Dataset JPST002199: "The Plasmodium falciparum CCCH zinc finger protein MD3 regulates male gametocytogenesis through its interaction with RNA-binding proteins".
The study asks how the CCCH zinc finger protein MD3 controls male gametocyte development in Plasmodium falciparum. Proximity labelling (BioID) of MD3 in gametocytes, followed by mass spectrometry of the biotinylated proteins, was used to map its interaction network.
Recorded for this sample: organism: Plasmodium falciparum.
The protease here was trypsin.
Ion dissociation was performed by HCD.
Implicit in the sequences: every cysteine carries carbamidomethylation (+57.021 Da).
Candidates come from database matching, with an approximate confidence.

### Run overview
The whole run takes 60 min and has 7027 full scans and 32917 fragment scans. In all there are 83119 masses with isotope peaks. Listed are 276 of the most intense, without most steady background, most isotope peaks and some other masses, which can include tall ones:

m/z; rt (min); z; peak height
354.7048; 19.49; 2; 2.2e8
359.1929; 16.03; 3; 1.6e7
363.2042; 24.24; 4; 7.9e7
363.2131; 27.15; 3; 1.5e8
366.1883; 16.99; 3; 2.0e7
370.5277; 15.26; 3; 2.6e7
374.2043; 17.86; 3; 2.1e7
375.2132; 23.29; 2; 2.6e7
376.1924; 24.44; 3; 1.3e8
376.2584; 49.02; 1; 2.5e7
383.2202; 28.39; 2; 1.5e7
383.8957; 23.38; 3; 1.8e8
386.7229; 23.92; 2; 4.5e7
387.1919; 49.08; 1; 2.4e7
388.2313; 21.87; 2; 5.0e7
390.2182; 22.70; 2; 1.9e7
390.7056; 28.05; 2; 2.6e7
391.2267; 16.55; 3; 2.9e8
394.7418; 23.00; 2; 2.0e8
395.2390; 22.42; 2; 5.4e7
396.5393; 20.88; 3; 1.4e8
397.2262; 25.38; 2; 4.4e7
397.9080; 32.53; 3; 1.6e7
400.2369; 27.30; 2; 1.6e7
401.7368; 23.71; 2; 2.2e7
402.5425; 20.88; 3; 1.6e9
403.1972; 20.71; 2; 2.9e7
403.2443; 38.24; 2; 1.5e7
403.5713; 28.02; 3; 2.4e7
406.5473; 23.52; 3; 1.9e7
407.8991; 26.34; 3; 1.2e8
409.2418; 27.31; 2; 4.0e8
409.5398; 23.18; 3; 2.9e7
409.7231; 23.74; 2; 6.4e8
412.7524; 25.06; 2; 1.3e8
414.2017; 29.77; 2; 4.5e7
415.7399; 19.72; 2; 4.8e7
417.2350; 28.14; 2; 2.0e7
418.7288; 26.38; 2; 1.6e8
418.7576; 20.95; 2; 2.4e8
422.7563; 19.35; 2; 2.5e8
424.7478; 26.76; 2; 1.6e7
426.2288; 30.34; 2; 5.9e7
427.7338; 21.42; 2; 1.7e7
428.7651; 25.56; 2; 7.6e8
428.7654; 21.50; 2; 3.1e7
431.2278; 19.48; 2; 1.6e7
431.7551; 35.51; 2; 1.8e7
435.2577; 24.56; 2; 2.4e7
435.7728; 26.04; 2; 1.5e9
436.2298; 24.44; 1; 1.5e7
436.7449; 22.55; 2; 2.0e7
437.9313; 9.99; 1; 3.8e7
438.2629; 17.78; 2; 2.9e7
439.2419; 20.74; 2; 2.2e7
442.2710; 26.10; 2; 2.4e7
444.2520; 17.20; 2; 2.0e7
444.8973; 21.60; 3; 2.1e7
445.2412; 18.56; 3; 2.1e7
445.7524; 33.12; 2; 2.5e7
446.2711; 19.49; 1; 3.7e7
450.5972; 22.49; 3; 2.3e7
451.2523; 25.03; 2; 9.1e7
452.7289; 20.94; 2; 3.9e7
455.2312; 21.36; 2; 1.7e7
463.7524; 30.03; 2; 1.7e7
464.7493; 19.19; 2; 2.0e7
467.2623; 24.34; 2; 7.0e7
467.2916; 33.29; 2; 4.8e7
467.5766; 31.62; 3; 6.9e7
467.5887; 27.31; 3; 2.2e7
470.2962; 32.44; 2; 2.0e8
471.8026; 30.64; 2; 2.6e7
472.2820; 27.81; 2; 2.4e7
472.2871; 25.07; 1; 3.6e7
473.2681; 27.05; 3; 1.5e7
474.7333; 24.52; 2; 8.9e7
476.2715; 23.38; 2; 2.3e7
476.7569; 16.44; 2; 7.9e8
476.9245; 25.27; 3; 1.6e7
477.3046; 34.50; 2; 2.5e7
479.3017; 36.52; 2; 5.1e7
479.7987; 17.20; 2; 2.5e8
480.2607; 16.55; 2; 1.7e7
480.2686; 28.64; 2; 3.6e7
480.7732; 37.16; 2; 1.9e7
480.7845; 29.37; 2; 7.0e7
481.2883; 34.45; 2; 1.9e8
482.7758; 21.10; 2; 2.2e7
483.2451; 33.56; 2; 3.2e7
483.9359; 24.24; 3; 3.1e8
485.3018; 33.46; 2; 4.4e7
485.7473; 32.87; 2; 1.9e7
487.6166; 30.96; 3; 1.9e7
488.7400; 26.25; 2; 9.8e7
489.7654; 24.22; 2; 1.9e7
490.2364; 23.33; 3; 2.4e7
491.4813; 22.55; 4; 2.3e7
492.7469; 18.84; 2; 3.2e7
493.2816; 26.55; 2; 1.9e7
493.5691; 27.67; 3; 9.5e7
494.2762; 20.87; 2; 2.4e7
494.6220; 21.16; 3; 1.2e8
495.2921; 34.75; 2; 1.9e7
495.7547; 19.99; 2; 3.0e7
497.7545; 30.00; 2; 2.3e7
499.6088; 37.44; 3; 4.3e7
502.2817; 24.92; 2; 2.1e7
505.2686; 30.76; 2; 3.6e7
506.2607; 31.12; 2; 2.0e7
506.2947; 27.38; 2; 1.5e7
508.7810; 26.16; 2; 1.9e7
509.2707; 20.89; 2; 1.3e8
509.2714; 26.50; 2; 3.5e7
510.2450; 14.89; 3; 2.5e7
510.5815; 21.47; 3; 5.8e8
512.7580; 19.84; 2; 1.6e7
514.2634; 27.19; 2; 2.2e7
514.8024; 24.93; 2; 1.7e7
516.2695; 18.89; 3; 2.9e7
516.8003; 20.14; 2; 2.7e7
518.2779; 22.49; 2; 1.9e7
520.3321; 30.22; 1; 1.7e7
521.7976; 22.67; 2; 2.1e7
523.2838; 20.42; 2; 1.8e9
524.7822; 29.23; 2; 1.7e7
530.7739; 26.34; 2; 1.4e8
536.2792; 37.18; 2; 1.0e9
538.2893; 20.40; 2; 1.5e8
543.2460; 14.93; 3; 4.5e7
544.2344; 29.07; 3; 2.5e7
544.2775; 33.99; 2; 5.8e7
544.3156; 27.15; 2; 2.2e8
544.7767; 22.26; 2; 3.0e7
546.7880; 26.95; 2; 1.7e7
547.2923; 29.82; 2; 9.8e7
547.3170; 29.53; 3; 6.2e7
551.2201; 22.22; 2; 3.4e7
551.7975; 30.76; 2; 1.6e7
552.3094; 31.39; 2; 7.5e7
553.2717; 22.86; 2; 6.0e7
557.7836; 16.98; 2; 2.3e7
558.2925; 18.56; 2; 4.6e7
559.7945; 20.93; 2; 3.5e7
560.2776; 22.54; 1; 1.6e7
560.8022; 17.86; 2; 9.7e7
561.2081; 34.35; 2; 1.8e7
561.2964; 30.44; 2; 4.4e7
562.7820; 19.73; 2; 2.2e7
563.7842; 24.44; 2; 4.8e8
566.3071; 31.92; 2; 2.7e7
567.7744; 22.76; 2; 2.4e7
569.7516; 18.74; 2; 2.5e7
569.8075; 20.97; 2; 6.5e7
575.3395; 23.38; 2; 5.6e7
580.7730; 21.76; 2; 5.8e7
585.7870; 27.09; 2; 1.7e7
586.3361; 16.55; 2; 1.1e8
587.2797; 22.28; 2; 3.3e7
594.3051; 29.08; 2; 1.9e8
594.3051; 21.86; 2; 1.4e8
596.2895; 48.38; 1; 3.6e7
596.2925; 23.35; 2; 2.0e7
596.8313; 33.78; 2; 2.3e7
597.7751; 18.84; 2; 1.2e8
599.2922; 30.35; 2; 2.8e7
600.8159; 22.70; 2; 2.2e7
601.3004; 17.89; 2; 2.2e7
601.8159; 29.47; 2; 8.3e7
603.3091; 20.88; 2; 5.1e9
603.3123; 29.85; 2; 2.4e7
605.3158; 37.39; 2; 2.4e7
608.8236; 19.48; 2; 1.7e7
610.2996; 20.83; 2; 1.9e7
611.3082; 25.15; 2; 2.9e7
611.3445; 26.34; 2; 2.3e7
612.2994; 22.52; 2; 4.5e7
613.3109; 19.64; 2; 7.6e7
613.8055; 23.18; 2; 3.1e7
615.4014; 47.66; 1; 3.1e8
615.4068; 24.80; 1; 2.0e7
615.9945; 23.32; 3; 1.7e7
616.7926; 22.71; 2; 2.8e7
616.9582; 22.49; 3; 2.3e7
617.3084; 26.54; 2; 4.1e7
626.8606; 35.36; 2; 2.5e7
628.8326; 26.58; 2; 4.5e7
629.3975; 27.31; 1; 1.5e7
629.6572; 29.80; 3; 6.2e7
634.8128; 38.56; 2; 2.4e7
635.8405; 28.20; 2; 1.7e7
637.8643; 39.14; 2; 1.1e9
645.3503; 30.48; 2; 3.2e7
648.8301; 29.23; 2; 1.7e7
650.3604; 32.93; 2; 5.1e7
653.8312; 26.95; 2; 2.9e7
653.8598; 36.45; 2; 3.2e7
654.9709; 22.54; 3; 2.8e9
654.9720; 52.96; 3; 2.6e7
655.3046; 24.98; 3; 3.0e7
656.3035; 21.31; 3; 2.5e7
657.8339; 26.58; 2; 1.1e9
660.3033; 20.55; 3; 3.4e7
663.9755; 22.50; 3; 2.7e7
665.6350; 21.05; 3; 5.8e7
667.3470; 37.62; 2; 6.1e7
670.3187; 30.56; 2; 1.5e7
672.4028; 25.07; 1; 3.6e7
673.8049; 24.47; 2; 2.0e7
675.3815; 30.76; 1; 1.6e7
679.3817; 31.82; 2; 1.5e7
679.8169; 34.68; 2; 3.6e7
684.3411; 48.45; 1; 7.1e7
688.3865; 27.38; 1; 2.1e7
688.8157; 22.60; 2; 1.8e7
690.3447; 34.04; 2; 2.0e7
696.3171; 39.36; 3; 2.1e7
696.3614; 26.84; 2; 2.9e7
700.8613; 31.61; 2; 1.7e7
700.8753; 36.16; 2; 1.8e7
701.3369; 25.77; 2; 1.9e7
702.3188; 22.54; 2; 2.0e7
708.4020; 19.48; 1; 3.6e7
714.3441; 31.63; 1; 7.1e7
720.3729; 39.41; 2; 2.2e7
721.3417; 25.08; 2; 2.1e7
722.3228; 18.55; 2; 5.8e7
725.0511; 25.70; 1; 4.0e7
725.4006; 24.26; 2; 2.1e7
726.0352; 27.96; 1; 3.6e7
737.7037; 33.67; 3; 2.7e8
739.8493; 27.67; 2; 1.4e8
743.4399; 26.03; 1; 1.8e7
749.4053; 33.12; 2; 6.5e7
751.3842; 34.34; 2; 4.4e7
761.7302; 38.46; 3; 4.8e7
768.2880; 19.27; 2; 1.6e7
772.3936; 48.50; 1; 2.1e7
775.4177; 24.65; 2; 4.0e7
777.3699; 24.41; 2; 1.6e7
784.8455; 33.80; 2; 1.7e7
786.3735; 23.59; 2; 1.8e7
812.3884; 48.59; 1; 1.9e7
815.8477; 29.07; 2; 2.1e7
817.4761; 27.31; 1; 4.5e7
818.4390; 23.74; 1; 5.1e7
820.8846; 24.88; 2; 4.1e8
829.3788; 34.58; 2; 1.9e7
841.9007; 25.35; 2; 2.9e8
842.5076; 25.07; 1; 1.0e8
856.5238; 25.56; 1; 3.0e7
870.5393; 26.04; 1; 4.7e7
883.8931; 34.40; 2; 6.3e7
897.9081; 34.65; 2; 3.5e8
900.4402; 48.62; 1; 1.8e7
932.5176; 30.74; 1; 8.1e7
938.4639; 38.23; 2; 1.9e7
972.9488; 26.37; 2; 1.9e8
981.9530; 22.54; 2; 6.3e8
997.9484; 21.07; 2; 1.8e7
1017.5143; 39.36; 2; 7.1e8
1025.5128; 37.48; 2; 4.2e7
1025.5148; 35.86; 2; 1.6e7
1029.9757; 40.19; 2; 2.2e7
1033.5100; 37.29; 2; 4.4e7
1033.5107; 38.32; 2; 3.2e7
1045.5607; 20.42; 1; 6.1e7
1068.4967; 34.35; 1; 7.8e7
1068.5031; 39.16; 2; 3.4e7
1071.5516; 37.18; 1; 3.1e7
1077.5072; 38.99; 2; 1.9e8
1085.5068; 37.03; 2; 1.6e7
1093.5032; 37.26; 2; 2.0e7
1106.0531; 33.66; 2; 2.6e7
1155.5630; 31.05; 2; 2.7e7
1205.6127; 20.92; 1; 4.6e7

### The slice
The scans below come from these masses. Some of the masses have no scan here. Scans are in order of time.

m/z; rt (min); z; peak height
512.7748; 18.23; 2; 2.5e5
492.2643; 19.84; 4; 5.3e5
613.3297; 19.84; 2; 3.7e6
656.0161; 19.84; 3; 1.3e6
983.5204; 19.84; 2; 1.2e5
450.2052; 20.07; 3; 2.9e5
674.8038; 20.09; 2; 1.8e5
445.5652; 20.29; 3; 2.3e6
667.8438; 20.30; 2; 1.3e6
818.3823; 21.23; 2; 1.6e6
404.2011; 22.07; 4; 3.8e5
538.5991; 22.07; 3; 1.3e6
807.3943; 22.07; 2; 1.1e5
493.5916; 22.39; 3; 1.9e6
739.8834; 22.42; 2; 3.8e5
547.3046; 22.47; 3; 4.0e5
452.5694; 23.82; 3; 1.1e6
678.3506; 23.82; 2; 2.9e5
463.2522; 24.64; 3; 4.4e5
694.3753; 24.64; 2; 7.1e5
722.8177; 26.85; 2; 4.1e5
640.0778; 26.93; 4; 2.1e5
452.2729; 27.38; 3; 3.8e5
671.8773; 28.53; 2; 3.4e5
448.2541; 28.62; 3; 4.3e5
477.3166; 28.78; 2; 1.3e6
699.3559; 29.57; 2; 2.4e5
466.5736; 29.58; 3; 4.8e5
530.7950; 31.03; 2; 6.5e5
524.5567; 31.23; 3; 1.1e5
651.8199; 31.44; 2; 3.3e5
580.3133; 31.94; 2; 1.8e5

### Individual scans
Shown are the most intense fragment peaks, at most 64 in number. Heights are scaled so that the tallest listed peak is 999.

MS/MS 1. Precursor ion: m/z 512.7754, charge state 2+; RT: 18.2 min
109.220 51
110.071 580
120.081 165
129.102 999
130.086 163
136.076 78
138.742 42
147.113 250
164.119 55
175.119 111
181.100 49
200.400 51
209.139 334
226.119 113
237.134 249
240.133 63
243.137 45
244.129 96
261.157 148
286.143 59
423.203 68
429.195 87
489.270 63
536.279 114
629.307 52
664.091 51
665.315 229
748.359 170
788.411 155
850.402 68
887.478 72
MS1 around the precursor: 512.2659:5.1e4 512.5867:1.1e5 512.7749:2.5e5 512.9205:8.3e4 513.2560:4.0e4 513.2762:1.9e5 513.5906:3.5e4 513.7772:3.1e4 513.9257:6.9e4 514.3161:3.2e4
Top candidate: HVDALEVNK (very strong)
Peak labels:
110.071: H immonium
129.102: y(1)-H2O
130.086: y(1)-NH3
147.113: y(1)
209.139: a(2)
237.134: b(2)
244.129: y(2)-NH3
261.157: y(2)
423.203: b(4)
429.195: int DALE
489.270: y(4)
536.279: b(5)
665.315: b(6)
788.411: y(7)
887.478: y(8)

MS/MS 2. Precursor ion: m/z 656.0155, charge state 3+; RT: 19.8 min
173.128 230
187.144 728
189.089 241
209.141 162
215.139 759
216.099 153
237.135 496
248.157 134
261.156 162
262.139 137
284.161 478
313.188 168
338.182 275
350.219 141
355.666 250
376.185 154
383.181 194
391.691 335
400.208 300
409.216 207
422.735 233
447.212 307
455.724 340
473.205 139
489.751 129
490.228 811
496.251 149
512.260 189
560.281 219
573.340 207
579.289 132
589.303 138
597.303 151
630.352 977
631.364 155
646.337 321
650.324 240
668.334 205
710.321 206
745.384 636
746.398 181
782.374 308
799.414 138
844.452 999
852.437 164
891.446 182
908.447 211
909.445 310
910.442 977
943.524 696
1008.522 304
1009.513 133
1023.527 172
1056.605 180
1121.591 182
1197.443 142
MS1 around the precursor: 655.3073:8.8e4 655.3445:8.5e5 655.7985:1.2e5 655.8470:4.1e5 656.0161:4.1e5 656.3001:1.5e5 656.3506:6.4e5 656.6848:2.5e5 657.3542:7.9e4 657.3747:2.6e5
Top candidate: TVHASTANQLVVDGPSKGGK (very strong)
Peak labels:
173.128: a(2)
189.089: int ST
209.141: int VH-CO
237.135: int VH
261.156: y(3)
313.188: int PSK
338.182: b(3)
383.181: b(8)-NH3²⁺
391.691: b(8)²⁺
409.216: b(4)
422.735: y(9)²⁺
447.212: b(9)-NH3²⁺
455.724: b(9)²⁺
496.251: b(5)
512.260: b(10)²⁺
573.340: y(6)
579.289: b(6)-H2O
597.303: b(6)
630.352: y(7)
650.324: b(7)-H2O
668.334: b(7)
745.384: y(8)
782.374: b(8)
844.452: y(9)
910.442: b(9)
943.524: y(10)
1023.527: b(10)
1056.605: y(11)

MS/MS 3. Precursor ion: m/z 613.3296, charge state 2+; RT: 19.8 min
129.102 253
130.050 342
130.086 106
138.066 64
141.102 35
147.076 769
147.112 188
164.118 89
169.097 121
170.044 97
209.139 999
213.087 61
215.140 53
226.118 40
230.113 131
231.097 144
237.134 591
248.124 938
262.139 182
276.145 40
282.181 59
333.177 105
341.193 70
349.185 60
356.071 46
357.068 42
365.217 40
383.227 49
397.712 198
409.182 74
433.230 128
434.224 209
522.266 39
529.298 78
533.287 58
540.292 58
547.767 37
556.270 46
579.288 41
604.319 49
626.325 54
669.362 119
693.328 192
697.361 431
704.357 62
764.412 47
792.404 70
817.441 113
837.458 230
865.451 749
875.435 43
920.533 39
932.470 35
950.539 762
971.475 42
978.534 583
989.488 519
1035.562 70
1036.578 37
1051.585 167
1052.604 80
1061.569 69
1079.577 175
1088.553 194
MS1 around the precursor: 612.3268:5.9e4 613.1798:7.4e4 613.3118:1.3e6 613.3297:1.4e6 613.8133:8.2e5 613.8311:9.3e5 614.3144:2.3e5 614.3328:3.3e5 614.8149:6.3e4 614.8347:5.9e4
Top candidate: SPRPTSAPAITQ (very strong)
Peak labels:
130.050: y(1)-NH3
141.102: int AP-CO
147.076: y(1)
169.097: int AP
215.140: int IT
230.113: y(2)-H2O
231.097: y(2)-NH3
248.124: y(2)
282.181: int PAI
341.193: b(3)
349.185: b(7)²⁺
383.227: int PAIT
397.712: b(8)²⁺
433.230: b(9)²⁺
522.266: b(5)-NH3
529.298: y(5)
540.292: b(11)²⁺
604.319: precursor-H2O²⁺
626.325: b(6)
669.362: y(7)-H2O
697.361: b(7)
837.458: a(9)
865.451: b(9)
950.539: a(10)
978.534: b(10)
1051.585: a(11)
1061.569: b(11)-H2O
1079.577: b(11)

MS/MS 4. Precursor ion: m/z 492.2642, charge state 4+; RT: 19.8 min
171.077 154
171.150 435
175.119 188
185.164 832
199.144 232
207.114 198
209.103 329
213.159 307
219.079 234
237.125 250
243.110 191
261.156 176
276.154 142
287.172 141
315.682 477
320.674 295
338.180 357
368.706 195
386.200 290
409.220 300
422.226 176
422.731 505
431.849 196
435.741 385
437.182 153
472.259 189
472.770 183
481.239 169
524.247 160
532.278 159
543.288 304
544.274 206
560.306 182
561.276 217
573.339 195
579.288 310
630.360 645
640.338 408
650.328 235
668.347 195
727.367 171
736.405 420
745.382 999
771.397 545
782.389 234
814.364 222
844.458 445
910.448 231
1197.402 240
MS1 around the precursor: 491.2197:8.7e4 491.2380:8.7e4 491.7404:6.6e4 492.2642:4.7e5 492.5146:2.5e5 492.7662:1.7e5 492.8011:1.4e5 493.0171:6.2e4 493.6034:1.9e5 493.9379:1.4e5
The same neutral mass as scan 2, in a different charge state and at about the same time. The peaks in common include that scan's b(8), b(9), y(3), y(6), y(7), y(8), y(9) and y(9)²⁺.
Top candidate: TVHASTANQLVVDGPSKGGK (very strong)
Peak labels:
171.150: int VV-CO
185.164: int LV-CO
199.144: int VV
209.103: int HA
213.159: int LV
243.110: int NQ
261.156: y(3)
287.172: y(6)²⁺
315.682: y(7)²⁺
338.180: b(3)
409.220: b(4)
422.731: y(9)²⁺
472.259: y(10)²⁺
573.339: y(6)
579.288: b(6)-H2O
630.360: y(7)
650.328: b(7)-H2O
668.347: b(7)
727.367: y(8)-H2O
745.382: y(8)
782.389: b(8)
844.458: y(9)
910.448: b(9)

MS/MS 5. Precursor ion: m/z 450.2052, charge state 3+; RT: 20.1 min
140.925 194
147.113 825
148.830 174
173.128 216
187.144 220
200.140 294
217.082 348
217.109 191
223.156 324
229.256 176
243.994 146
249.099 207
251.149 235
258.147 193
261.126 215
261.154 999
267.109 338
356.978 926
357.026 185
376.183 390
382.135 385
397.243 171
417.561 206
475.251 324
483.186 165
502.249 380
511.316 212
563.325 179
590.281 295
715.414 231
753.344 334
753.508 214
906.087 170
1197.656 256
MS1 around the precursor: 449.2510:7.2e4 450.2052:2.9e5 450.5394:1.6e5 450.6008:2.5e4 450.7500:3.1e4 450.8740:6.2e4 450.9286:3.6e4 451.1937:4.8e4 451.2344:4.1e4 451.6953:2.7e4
Top candidate: TDEHLYDVDGGK (very strong)
Peak labels:
147.113: y(1)
217.082: b(2)
261.154: y(3)
376.183: y(4)
382.135: int DEH
475.251: y(5)
483.186: b(4)
502.249: y(9)²⁺
590.281: y(6)
753.344: y(7)

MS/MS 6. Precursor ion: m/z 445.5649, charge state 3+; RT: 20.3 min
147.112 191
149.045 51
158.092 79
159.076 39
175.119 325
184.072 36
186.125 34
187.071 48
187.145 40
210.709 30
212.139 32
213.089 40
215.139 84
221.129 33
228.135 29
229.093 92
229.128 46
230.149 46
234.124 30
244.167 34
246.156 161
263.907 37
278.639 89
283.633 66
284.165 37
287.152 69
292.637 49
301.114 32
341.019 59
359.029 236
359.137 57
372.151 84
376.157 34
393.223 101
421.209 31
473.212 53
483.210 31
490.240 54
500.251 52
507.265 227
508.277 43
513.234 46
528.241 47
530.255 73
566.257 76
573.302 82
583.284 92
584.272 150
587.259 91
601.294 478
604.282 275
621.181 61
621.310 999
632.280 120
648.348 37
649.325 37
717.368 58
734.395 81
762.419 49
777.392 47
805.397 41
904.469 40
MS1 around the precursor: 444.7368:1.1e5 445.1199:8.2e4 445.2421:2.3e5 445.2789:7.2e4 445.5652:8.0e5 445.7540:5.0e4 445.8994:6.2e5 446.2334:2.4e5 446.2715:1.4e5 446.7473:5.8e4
Top candidate: TKGENAINNFAR (very strong)
Peak labels:
158.092: y(1)-NH3
159.076: int GE-CO
175.119: y(1)
186.125: int KG
187.071: int GE
212.139: b(2)-H2O
228.135: int IN
229.093: int NN
229.128: y(2)-NH3
230.149: b(2)
246.156: y(2)
292.637: b(6)-NH3²⁺
301.114: int GEN
372.151: int GENA
393.223: y(3)
490.240: y(4)-NH3
507.265: y(4)
513.234: b(5)-NH3
530.255: b(5)
573.302: a(6)
583.284: b(6)-H2O
584.272: b(6)-NH3
601.294: b(6)
604.282: y(5)-NH3
621.310: y(5)
717.368: y(6)-NH3
734.395: y(6)

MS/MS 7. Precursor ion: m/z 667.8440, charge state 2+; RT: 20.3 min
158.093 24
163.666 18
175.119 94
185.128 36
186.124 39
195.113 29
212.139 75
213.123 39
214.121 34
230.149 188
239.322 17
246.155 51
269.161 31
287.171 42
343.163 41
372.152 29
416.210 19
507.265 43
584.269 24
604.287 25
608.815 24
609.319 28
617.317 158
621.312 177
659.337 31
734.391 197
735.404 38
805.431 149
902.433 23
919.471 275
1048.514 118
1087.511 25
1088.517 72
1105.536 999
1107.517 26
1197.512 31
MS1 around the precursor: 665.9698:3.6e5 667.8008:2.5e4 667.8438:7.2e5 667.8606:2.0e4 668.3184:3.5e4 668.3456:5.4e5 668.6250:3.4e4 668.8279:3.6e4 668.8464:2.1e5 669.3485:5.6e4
Same neutral mass as scan 6, in a different charge state and at about the same time. Shared peaks include that scan's b(2), y(1), y(2), y(4), y(5) and y(6).
Top candidate: TKGENAINNFAR (very strong)
Peak labels:
158.093: y(1)-NH3
175.119: y(1)
185.128: int AI
186.124: int KG
212.139: b(2)-H2O
213.123: b(2)-NH3
230.149: b(2)
246.155: y(2)
269.161: b(3)-H2O
287.171: b(3)
372.152: int GENA
416.210: b(4)
507.265: y(4)
584.269: b(6)-NH3
604.287: y(5)-NH3
617.317: y(11)²⁺
621.312: y(5)
659.337: precursor-NH3²⁺
734.391: y(6)
805.431: y(7)
919.471: y(8)
1048.514: y(9)
1087.511: y(10)-H2O
1088.517: y(10)-NH3
1105.536: y(10)

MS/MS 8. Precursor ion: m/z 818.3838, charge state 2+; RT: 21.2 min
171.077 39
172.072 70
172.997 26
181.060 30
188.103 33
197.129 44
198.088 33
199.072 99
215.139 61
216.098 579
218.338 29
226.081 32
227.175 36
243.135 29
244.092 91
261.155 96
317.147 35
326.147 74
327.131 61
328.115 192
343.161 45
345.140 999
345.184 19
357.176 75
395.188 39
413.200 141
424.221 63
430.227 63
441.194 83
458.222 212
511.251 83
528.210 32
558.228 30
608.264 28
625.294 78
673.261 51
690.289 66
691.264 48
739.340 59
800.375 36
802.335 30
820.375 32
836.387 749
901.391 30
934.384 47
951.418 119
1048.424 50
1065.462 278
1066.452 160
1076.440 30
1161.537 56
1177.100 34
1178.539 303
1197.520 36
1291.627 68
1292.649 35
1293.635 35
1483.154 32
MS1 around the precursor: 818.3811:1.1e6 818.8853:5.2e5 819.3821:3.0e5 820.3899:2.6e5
Top candidate: TNEIINDPNNSYNK (very strong)
Peak labels:
188.103: a(2)
198.088: b(2)-H2O
199.072: b(2)-NH3
215.139: int EI-CO
216.098: b(2)
226.081: int NE-H2O
227.175: int II
243.135: int EI
244.092: int NE
261.155: y(2)
317.147: a(3)
326.147: int PNN
327.131: b(3)-H2O
328.115: b(3)-NH3
343.161: int IND
345.140: b(3)
357.176: int NEI
424.221: y(3)
430.227: a(4)
441.194: b(4)-NH3
458.222: b(4)
511.251: y(4)
608.264: y(5)-NH3
625.294: y(5)
739.340: y(6)
800.375: b(7)
836.387: y(7)
934.384: y(8)-NH3
951.418: y(8)
1048.424: y(9)-NH3
1065.462: y(9)
1178.539: y(10)
1291.627: y(11)

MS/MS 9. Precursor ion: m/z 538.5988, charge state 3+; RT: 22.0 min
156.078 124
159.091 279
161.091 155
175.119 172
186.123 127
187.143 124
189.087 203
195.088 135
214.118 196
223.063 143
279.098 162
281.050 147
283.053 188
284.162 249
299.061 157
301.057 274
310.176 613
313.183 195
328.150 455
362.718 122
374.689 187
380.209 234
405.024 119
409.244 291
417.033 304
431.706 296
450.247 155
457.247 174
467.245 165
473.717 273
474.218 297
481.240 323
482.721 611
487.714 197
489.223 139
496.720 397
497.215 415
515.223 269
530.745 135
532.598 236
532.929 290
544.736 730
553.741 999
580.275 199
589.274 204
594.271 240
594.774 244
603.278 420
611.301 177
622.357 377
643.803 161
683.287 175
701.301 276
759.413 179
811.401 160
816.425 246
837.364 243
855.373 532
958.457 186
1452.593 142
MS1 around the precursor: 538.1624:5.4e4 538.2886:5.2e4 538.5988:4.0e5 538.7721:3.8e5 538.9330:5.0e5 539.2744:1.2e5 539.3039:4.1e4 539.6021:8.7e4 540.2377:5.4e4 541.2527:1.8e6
Top candidate: EDNRWPGHNVVYK (very strong)
Peak labels:
159.091: W immonium
186.123: int NV-CO
195.088: int GH
214.118: int NV
310.176: y(2)
380.209: y(6)²⁺
409.244: y(3)
450.247: int HNVV
457.247: y(8)²⁺
487.714: b(8)-H2O²⁺
496.720: b(8)²⁺
497.215: b(4)-H2O
515.223: b(4)
532.598: precursor-H2O³⁺
532.929: precursor-NH3³⁺
544.736: b(9)-H2O²⁺
553.741: b(9)²⁺
594.271: b(10)-H2O²⁺
594.774: b(10)-H2O²⁺ 13C
603.278: b(10)²⁺
622.357: y(5)
643.803: b(11)-H2O²⁺
683.287: b(5)-H2O
701.301: b(5)
759.413: y(6)
837.364: b(7)-H2O
855.373: b(7)

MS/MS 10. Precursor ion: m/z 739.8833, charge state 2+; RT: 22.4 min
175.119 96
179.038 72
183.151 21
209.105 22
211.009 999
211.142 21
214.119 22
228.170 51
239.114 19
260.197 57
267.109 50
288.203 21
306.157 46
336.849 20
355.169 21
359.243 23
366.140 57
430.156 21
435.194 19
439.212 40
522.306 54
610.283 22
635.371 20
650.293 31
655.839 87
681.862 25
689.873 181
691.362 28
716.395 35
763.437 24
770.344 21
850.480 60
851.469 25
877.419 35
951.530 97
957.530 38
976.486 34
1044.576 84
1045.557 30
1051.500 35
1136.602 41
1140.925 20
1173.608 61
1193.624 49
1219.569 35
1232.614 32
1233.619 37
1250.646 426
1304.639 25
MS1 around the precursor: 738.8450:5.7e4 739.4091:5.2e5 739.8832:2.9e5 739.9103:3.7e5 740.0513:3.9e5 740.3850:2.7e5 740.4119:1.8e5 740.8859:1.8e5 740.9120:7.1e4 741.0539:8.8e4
Top candidate: PAHESGAINVNEIK (very strong)
Peak labels:
260.197: y(2)
306.157: b(3)
435.194: b(4)
439.212: b(9)²⁺
610.283: b(12)²⁺
650.293: b(7)
655.839: y(12)²⁺
691.362: y(13)²⁺
716.395: y(6)
877.419: b(9)
957.530: y(9)
976.486: b(10)
1044.576: y(10)
1173.608: y(11)
1219.569: b(12)

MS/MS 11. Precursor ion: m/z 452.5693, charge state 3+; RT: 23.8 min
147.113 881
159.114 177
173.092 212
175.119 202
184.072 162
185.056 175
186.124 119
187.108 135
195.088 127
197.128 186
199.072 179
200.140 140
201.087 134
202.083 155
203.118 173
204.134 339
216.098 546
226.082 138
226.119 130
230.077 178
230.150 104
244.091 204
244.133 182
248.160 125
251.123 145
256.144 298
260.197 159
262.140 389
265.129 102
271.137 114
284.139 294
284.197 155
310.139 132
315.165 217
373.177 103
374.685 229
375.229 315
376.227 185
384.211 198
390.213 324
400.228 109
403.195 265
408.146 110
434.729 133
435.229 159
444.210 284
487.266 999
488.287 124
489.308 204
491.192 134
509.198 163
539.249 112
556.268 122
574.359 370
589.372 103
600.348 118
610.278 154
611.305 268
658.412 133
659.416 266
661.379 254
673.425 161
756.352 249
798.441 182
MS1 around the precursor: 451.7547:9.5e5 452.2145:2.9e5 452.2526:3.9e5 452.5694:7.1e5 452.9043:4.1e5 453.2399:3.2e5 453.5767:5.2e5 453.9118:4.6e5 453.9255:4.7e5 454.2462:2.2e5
Top candidate: AEKDPSQIPWGK (very strong)
Peak labels:
147.113: y(1)
173.092: a(2)
186.124: y(2)-H2O
187.108: y(2)-NH3
201.087: b(2)
204.134: y(2)
271.137: b(5)²⁺
390.213: y(3)
444.210: b(4)
487.266: y(4)
600.348: y(5)
610.278: b(6)-H2O
756.352: b(7)

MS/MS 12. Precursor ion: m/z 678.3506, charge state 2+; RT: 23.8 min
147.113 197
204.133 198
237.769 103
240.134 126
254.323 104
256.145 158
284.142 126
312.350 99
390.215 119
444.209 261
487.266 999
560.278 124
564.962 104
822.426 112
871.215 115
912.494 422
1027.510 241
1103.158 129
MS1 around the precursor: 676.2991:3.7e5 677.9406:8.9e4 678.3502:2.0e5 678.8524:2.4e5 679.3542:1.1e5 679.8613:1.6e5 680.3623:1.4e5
The same neutral mass as scan 11, at another charge and at about the same time. Recurring here: that scan's b(4), y(1), y(2), y(3) and y(4).
Top candidate: AEKDPSQIPWGK (very strong)
Peak labels:
147.113: y(1)
204.133: y(2)
390.215: y(3)
444.209: b(4)
487.266: y(4)
912.494: y(8)
1027.510: y(9)

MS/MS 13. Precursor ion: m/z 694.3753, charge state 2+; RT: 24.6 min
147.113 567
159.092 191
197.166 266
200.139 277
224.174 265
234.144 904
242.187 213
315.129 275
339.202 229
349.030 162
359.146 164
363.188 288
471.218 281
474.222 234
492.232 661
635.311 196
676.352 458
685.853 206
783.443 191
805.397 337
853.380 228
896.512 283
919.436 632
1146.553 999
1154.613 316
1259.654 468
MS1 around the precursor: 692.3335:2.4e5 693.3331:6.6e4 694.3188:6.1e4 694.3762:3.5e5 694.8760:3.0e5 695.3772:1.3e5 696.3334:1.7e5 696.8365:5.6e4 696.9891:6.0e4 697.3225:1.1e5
Top candidate: KININEAIEESK (very strong)
Peak labels:
147.113: y(1)
224.174: b(2)-H2O
234.144: y(2)
242.187: b(2)
315.129: int NEA
339.202: b(3)-NH3
363.188: y(3)
471.218: int NINE
474.222: y(4)-H2O
492.232: y(4)
676.352: y(6)
685.853: precursor-NH3²⁺
783.443: b(7)
805.397: y(7)
896.512: b(8)
919.436: y(8)
1146.553: y(10)
1154.613: b(10)
1259.654: y(11)

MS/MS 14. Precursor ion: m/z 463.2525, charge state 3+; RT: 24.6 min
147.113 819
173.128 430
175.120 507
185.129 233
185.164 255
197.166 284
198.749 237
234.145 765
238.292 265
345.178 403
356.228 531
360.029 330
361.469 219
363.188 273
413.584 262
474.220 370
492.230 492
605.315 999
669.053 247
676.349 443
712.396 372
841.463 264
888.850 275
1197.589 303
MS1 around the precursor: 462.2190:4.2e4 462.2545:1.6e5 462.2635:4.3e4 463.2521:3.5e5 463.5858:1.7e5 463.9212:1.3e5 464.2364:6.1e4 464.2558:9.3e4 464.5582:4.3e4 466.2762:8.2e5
Same neutral mass as scan 13, at another charge and at about the same time. Recurring here: scan 13's y(1), y(2), y(3), y(4) and y(6).
Top candidate: KININEAIEESK (very strong)
Peak labels:
147.113: y(1)
185.129: int AI
234.145: y(2)
345.178: y(3)-H2O
356.228: b(3)
363.188: y(3)
474.220: y(4)-H2O
492.230: y(4)
605.315: y(5)
676.349: y(6)
712.396: b(6)

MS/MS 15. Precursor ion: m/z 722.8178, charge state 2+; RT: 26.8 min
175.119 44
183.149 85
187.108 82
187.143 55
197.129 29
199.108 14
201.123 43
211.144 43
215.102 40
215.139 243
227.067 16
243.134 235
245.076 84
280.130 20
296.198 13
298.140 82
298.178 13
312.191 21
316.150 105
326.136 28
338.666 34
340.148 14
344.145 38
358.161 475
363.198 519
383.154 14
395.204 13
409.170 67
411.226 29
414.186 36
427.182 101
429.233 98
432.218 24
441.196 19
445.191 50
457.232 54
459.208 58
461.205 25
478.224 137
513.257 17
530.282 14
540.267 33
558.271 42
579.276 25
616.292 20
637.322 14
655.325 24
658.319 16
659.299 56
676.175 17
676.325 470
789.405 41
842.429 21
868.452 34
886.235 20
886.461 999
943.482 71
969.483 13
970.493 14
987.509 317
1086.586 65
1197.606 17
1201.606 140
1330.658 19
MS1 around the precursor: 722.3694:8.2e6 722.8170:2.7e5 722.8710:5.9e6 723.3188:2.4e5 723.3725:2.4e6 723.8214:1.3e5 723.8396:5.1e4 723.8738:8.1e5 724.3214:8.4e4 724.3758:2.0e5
Top candidate: unknown
Part of the spectrum fits: IEDVTPIPTDSTR/2 at m/z 722.37, with y(1) 175.119, b(2) 243.134, b(3) 358.161, y(3) 363.198, b(4) 457.232, y(4) 478.224, y(5) 579.276, b(6) 655.325, y(6) 676.325, y(7) 789.405, y(8) 886.461, y(9) 987.509, y(10) 1086.586, y(11) 1201.606

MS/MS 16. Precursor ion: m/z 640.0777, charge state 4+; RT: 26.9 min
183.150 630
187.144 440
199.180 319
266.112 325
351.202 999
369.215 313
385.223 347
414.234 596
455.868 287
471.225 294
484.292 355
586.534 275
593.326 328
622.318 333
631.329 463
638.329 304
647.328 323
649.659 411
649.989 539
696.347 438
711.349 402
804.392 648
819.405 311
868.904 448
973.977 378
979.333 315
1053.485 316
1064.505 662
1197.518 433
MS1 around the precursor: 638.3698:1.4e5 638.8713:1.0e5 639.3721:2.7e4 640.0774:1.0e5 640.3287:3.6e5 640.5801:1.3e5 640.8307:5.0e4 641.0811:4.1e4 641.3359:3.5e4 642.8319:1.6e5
Top candidate: EGPIITPLEGEQAGTAHKEDVTHK (strong)
Peak labels:
266.112: b(3)-H2O
385.223: y(3)
484.292: y(4)
593.326: b(6)-H2O
638.329: y(12)-H2O²⁺
647.328: y(12)²⁺
649.659: y(18)³⁺
649.989: y(18)³⁺ 13C
711.349: y(13)²⁺
804.392: y(15)²⁺
868.904: y(16)²⁺
973.977: y(18)²⁺

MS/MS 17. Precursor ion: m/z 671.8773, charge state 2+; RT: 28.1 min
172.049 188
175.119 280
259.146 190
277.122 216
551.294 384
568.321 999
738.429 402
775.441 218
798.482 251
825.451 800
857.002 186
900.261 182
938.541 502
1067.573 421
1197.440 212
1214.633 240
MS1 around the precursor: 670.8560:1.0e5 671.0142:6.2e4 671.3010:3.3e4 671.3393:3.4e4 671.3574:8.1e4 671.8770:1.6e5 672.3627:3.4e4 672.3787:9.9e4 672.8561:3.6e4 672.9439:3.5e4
Top candidate: KFELSGIPPAQR (very strong)
Peak labels:
175.119: y(1)
259.146: b(2)-NH3
551.294: y(5)-NH3
568.321: y(5)
738.429: y(7)
775.441: b(7)
825.451: y(8)
938.541: y(9)
1067.573: y(10)
1214.633: y(11)

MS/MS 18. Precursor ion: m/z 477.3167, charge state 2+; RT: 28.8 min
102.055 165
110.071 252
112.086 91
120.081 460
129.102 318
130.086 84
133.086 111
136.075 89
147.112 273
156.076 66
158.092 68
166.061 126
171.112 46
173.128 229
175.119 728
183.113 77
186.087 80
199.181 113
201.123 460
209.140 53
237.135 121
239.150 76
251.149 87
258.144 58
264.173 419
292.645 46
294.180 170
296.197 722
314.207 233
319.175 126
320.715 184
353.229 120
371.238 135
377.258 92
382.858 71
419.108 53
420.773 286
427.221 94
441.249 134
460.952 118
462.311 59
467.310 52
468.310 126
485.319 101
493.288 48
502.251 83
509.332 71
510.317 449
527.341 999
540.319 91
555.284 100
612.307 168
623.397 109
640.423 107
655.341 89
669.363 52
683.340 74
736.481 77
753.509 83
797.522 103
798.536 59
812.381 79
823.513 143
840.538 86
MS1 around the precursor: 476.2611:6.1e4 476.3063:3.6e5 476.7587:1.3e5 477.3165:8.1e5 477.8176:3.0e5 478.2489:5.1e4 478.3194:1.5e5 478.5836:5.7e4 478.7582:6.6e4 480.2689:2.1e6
Top candidate: LSLIPVRR (very strong)
Peak labels:
112.086: R-NH3 immonium
158.092: y(1)-NH3
173.128: a(2)
175.119: y(1)
183.113: b(2)-H2O
201.123: b(2)
264.173: y(4)²⁺
296.197: b(3)-H2O
314.207: b(3)
320.715: y(5)²⁺
353.229: int PVR
377.258: y(6)²⁺
420.773: y(7)²⁺
468.310: precursor-H2O²⁺
509.332: y(4)-H2O
510.317: y(4)-NH3
527.341: y(4)
623.397: y(5)-NH3
640.423: y(5)
736.481: y(6)-NH3
753.509: y(6)
823.513: y(7)-NH3
840.538: y(7)

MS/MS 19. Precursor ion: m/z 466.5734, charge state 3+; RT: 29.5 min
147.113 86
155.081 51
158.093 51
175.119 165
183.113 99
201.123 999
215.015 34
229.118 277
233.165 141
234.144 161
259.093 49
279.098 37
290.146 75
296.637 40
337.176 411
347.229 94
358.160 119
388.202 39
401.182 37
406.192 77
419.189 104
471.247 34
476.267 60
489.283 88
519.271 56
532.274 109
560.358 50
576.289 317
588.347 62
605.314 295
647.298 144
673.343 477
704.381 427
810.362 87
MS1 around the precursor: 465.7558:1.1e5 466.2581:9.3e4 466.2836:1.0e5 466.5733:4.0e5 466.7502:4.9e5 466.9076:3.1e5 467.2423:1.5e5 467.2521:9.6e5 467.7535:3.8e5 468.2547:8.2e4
Top candidate: GKGVFVYDIEDR (very strong)
Peak labels:
158.093: y(1)-NH3
175.119: y(1)
290.146: y(2)
401.182: y(3)-H2O
419.189: y(3)
489.283: b(5)
532.274: y(4)
560.358: a(6)
588.347: b(6)
647.298: y(5)
810.362: y(6)

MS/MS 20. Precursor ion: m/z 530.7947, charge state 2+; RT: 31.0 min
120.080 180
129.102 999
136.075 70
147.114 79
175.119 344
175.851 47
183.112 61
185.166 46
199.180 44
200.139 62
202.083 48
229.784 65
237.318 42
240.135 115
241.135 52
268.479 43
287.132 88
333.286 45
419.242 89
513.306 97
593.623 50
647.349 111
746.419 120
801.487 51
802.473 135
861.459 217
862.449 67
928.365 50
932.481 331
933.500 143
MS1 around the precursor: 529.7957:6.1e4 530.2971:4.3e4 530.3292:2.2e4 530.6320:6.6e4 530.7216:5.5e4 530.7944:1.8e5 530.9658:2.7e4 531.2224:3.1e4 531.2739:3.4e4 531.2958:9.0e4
Top candidate: KADVLDLMR (very strong)
Peak labels:
175.119: y(1)
183.112: b(2)-NH3
200.139: b(2)
419.242: y(3)
647.349: y(5)
746.419: y(6)
861.459: y(7)
932.481: y(8)

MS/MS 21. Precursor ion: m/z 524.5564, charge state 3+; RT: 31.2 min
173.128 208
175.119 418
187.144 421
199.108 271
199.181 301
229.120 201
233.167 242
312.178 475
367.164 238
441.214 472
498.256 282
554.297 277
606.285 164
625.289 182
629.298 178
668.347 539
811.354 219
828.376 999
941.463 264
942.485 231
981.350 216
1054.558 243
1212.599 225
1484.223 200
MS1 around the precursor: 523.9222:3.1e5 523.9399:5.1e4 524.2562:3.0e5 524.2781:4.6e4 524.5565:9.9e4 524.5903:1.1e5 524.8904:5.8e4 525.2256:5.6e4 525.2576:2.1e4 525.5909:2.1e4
Top candidate: unidentified

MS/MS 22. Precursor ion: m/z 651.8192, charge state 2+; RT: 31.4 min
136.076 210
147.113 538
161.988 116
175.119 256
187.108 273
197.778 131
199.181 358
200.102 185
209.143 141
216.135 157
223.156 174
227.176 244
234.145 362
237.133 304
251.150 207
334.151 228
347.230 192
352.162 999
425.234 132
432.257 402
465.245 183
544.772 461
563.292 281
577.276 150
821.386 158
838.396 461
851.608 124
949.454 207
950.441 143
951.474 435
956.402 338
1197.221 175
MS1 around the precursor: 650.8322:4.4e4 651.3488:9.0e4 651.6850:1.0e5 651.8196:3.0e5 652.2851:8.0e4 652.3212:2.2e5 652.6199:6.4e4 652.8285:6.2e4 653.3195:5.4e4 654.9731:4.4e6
Top candidate: DVHLNFDDLSK (very strong)
Peak labels:
147.113: y(1)
187.108: a(2)
216.135: y(2)-H2O
223.156: int HL-CO
234.145: y(2)
237.133: int VH
251.150: int HL
334.151: b(3)-H2O
347.230: y(3)
352.162: b(3)
465.245: b(4)
544.772: y(9)²⁺
577.276: y(5)
838.396: y(7)
951.474: y(8)
956.402: b(8)

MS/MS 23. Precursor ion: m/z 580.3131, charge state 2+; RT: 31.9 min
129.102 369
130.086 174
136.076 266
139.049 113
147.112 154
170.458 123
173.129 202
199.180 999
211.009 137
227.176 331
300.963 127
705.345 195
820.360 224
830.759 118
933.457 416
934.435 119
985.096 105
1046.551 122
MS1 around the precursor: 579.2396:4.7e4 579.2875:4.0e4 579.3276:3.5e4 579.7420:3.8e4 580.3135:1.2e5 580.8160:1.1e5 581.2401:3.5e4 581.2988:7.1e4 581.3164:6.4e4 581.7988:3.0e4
Top candidate: LILDSLENDK (very strong)
Peak labels:
129.102: y(1)-H2O
130.086: y(1)-NH3
147.112: y(1)
199.180: a(2)
227.176: b(2)
705.345: y(6)
820.360: y(7)
933.457: y(8)
1046.551: y(9)

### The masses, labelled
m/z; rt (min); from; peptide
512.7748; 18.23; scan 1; HVDALEVNK
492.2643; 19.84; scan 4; TVHASTANQLVVDGPSKGGK
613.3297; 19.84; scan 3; SPRPTSAPAITQ
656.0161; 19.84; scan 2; TVHASTANQLVVDGPSKGGK
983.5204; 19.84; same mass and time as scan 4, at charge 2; TVHASTANQLVVDGPSKGGK
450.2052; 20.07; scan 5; TDEHLYDVDGGK
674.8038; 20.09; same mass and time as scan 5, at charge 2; TDEHLYDVDGGK
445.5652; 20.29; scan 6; TKGENAINNFAR
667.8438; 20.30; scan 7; TKGENAINNFAR
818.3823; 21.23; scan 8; TNEIINDPNNSYNK
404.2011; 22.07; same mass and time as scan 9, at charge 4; EDNRWPGHNVVYK
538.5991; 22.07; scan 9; EDNRWPGHNVVYK
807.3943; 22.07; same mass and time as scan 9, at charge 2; EDNRWPGHNVVYK
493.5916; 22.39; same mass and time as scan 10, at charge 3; PAHESGAINVNEIK
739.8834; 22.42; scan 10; PAHESGAINVNEIK
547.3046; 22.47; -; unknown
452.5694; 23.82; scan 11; AEKDPSQIPWGK
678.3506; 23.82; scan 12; AEKDPSQIPWGK
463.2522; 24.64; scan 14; KININEAIEESK
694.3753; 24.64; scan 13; KININEAIEESK
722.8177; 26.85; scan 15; unknown
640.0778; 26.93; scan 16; EGPIITPLEGEQAGTAHKEDVTHK
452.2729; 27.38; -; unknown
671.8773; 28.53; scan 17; KFELSGIPPAQR
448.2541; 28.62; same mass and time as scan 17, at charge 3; KFELSGIPPAQR
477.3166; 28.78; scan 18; LSLIPVRR
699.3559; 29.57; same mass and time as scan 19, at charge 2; GKGVFVYDIEDR
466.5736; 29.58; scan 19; GKGVFVYDIEDR
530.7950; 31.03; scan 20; KADVLDLMR
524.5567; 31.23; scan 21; unknown
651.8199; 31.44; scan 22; DVHLNFDDLSK
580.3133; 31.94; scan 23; LILDSLENDK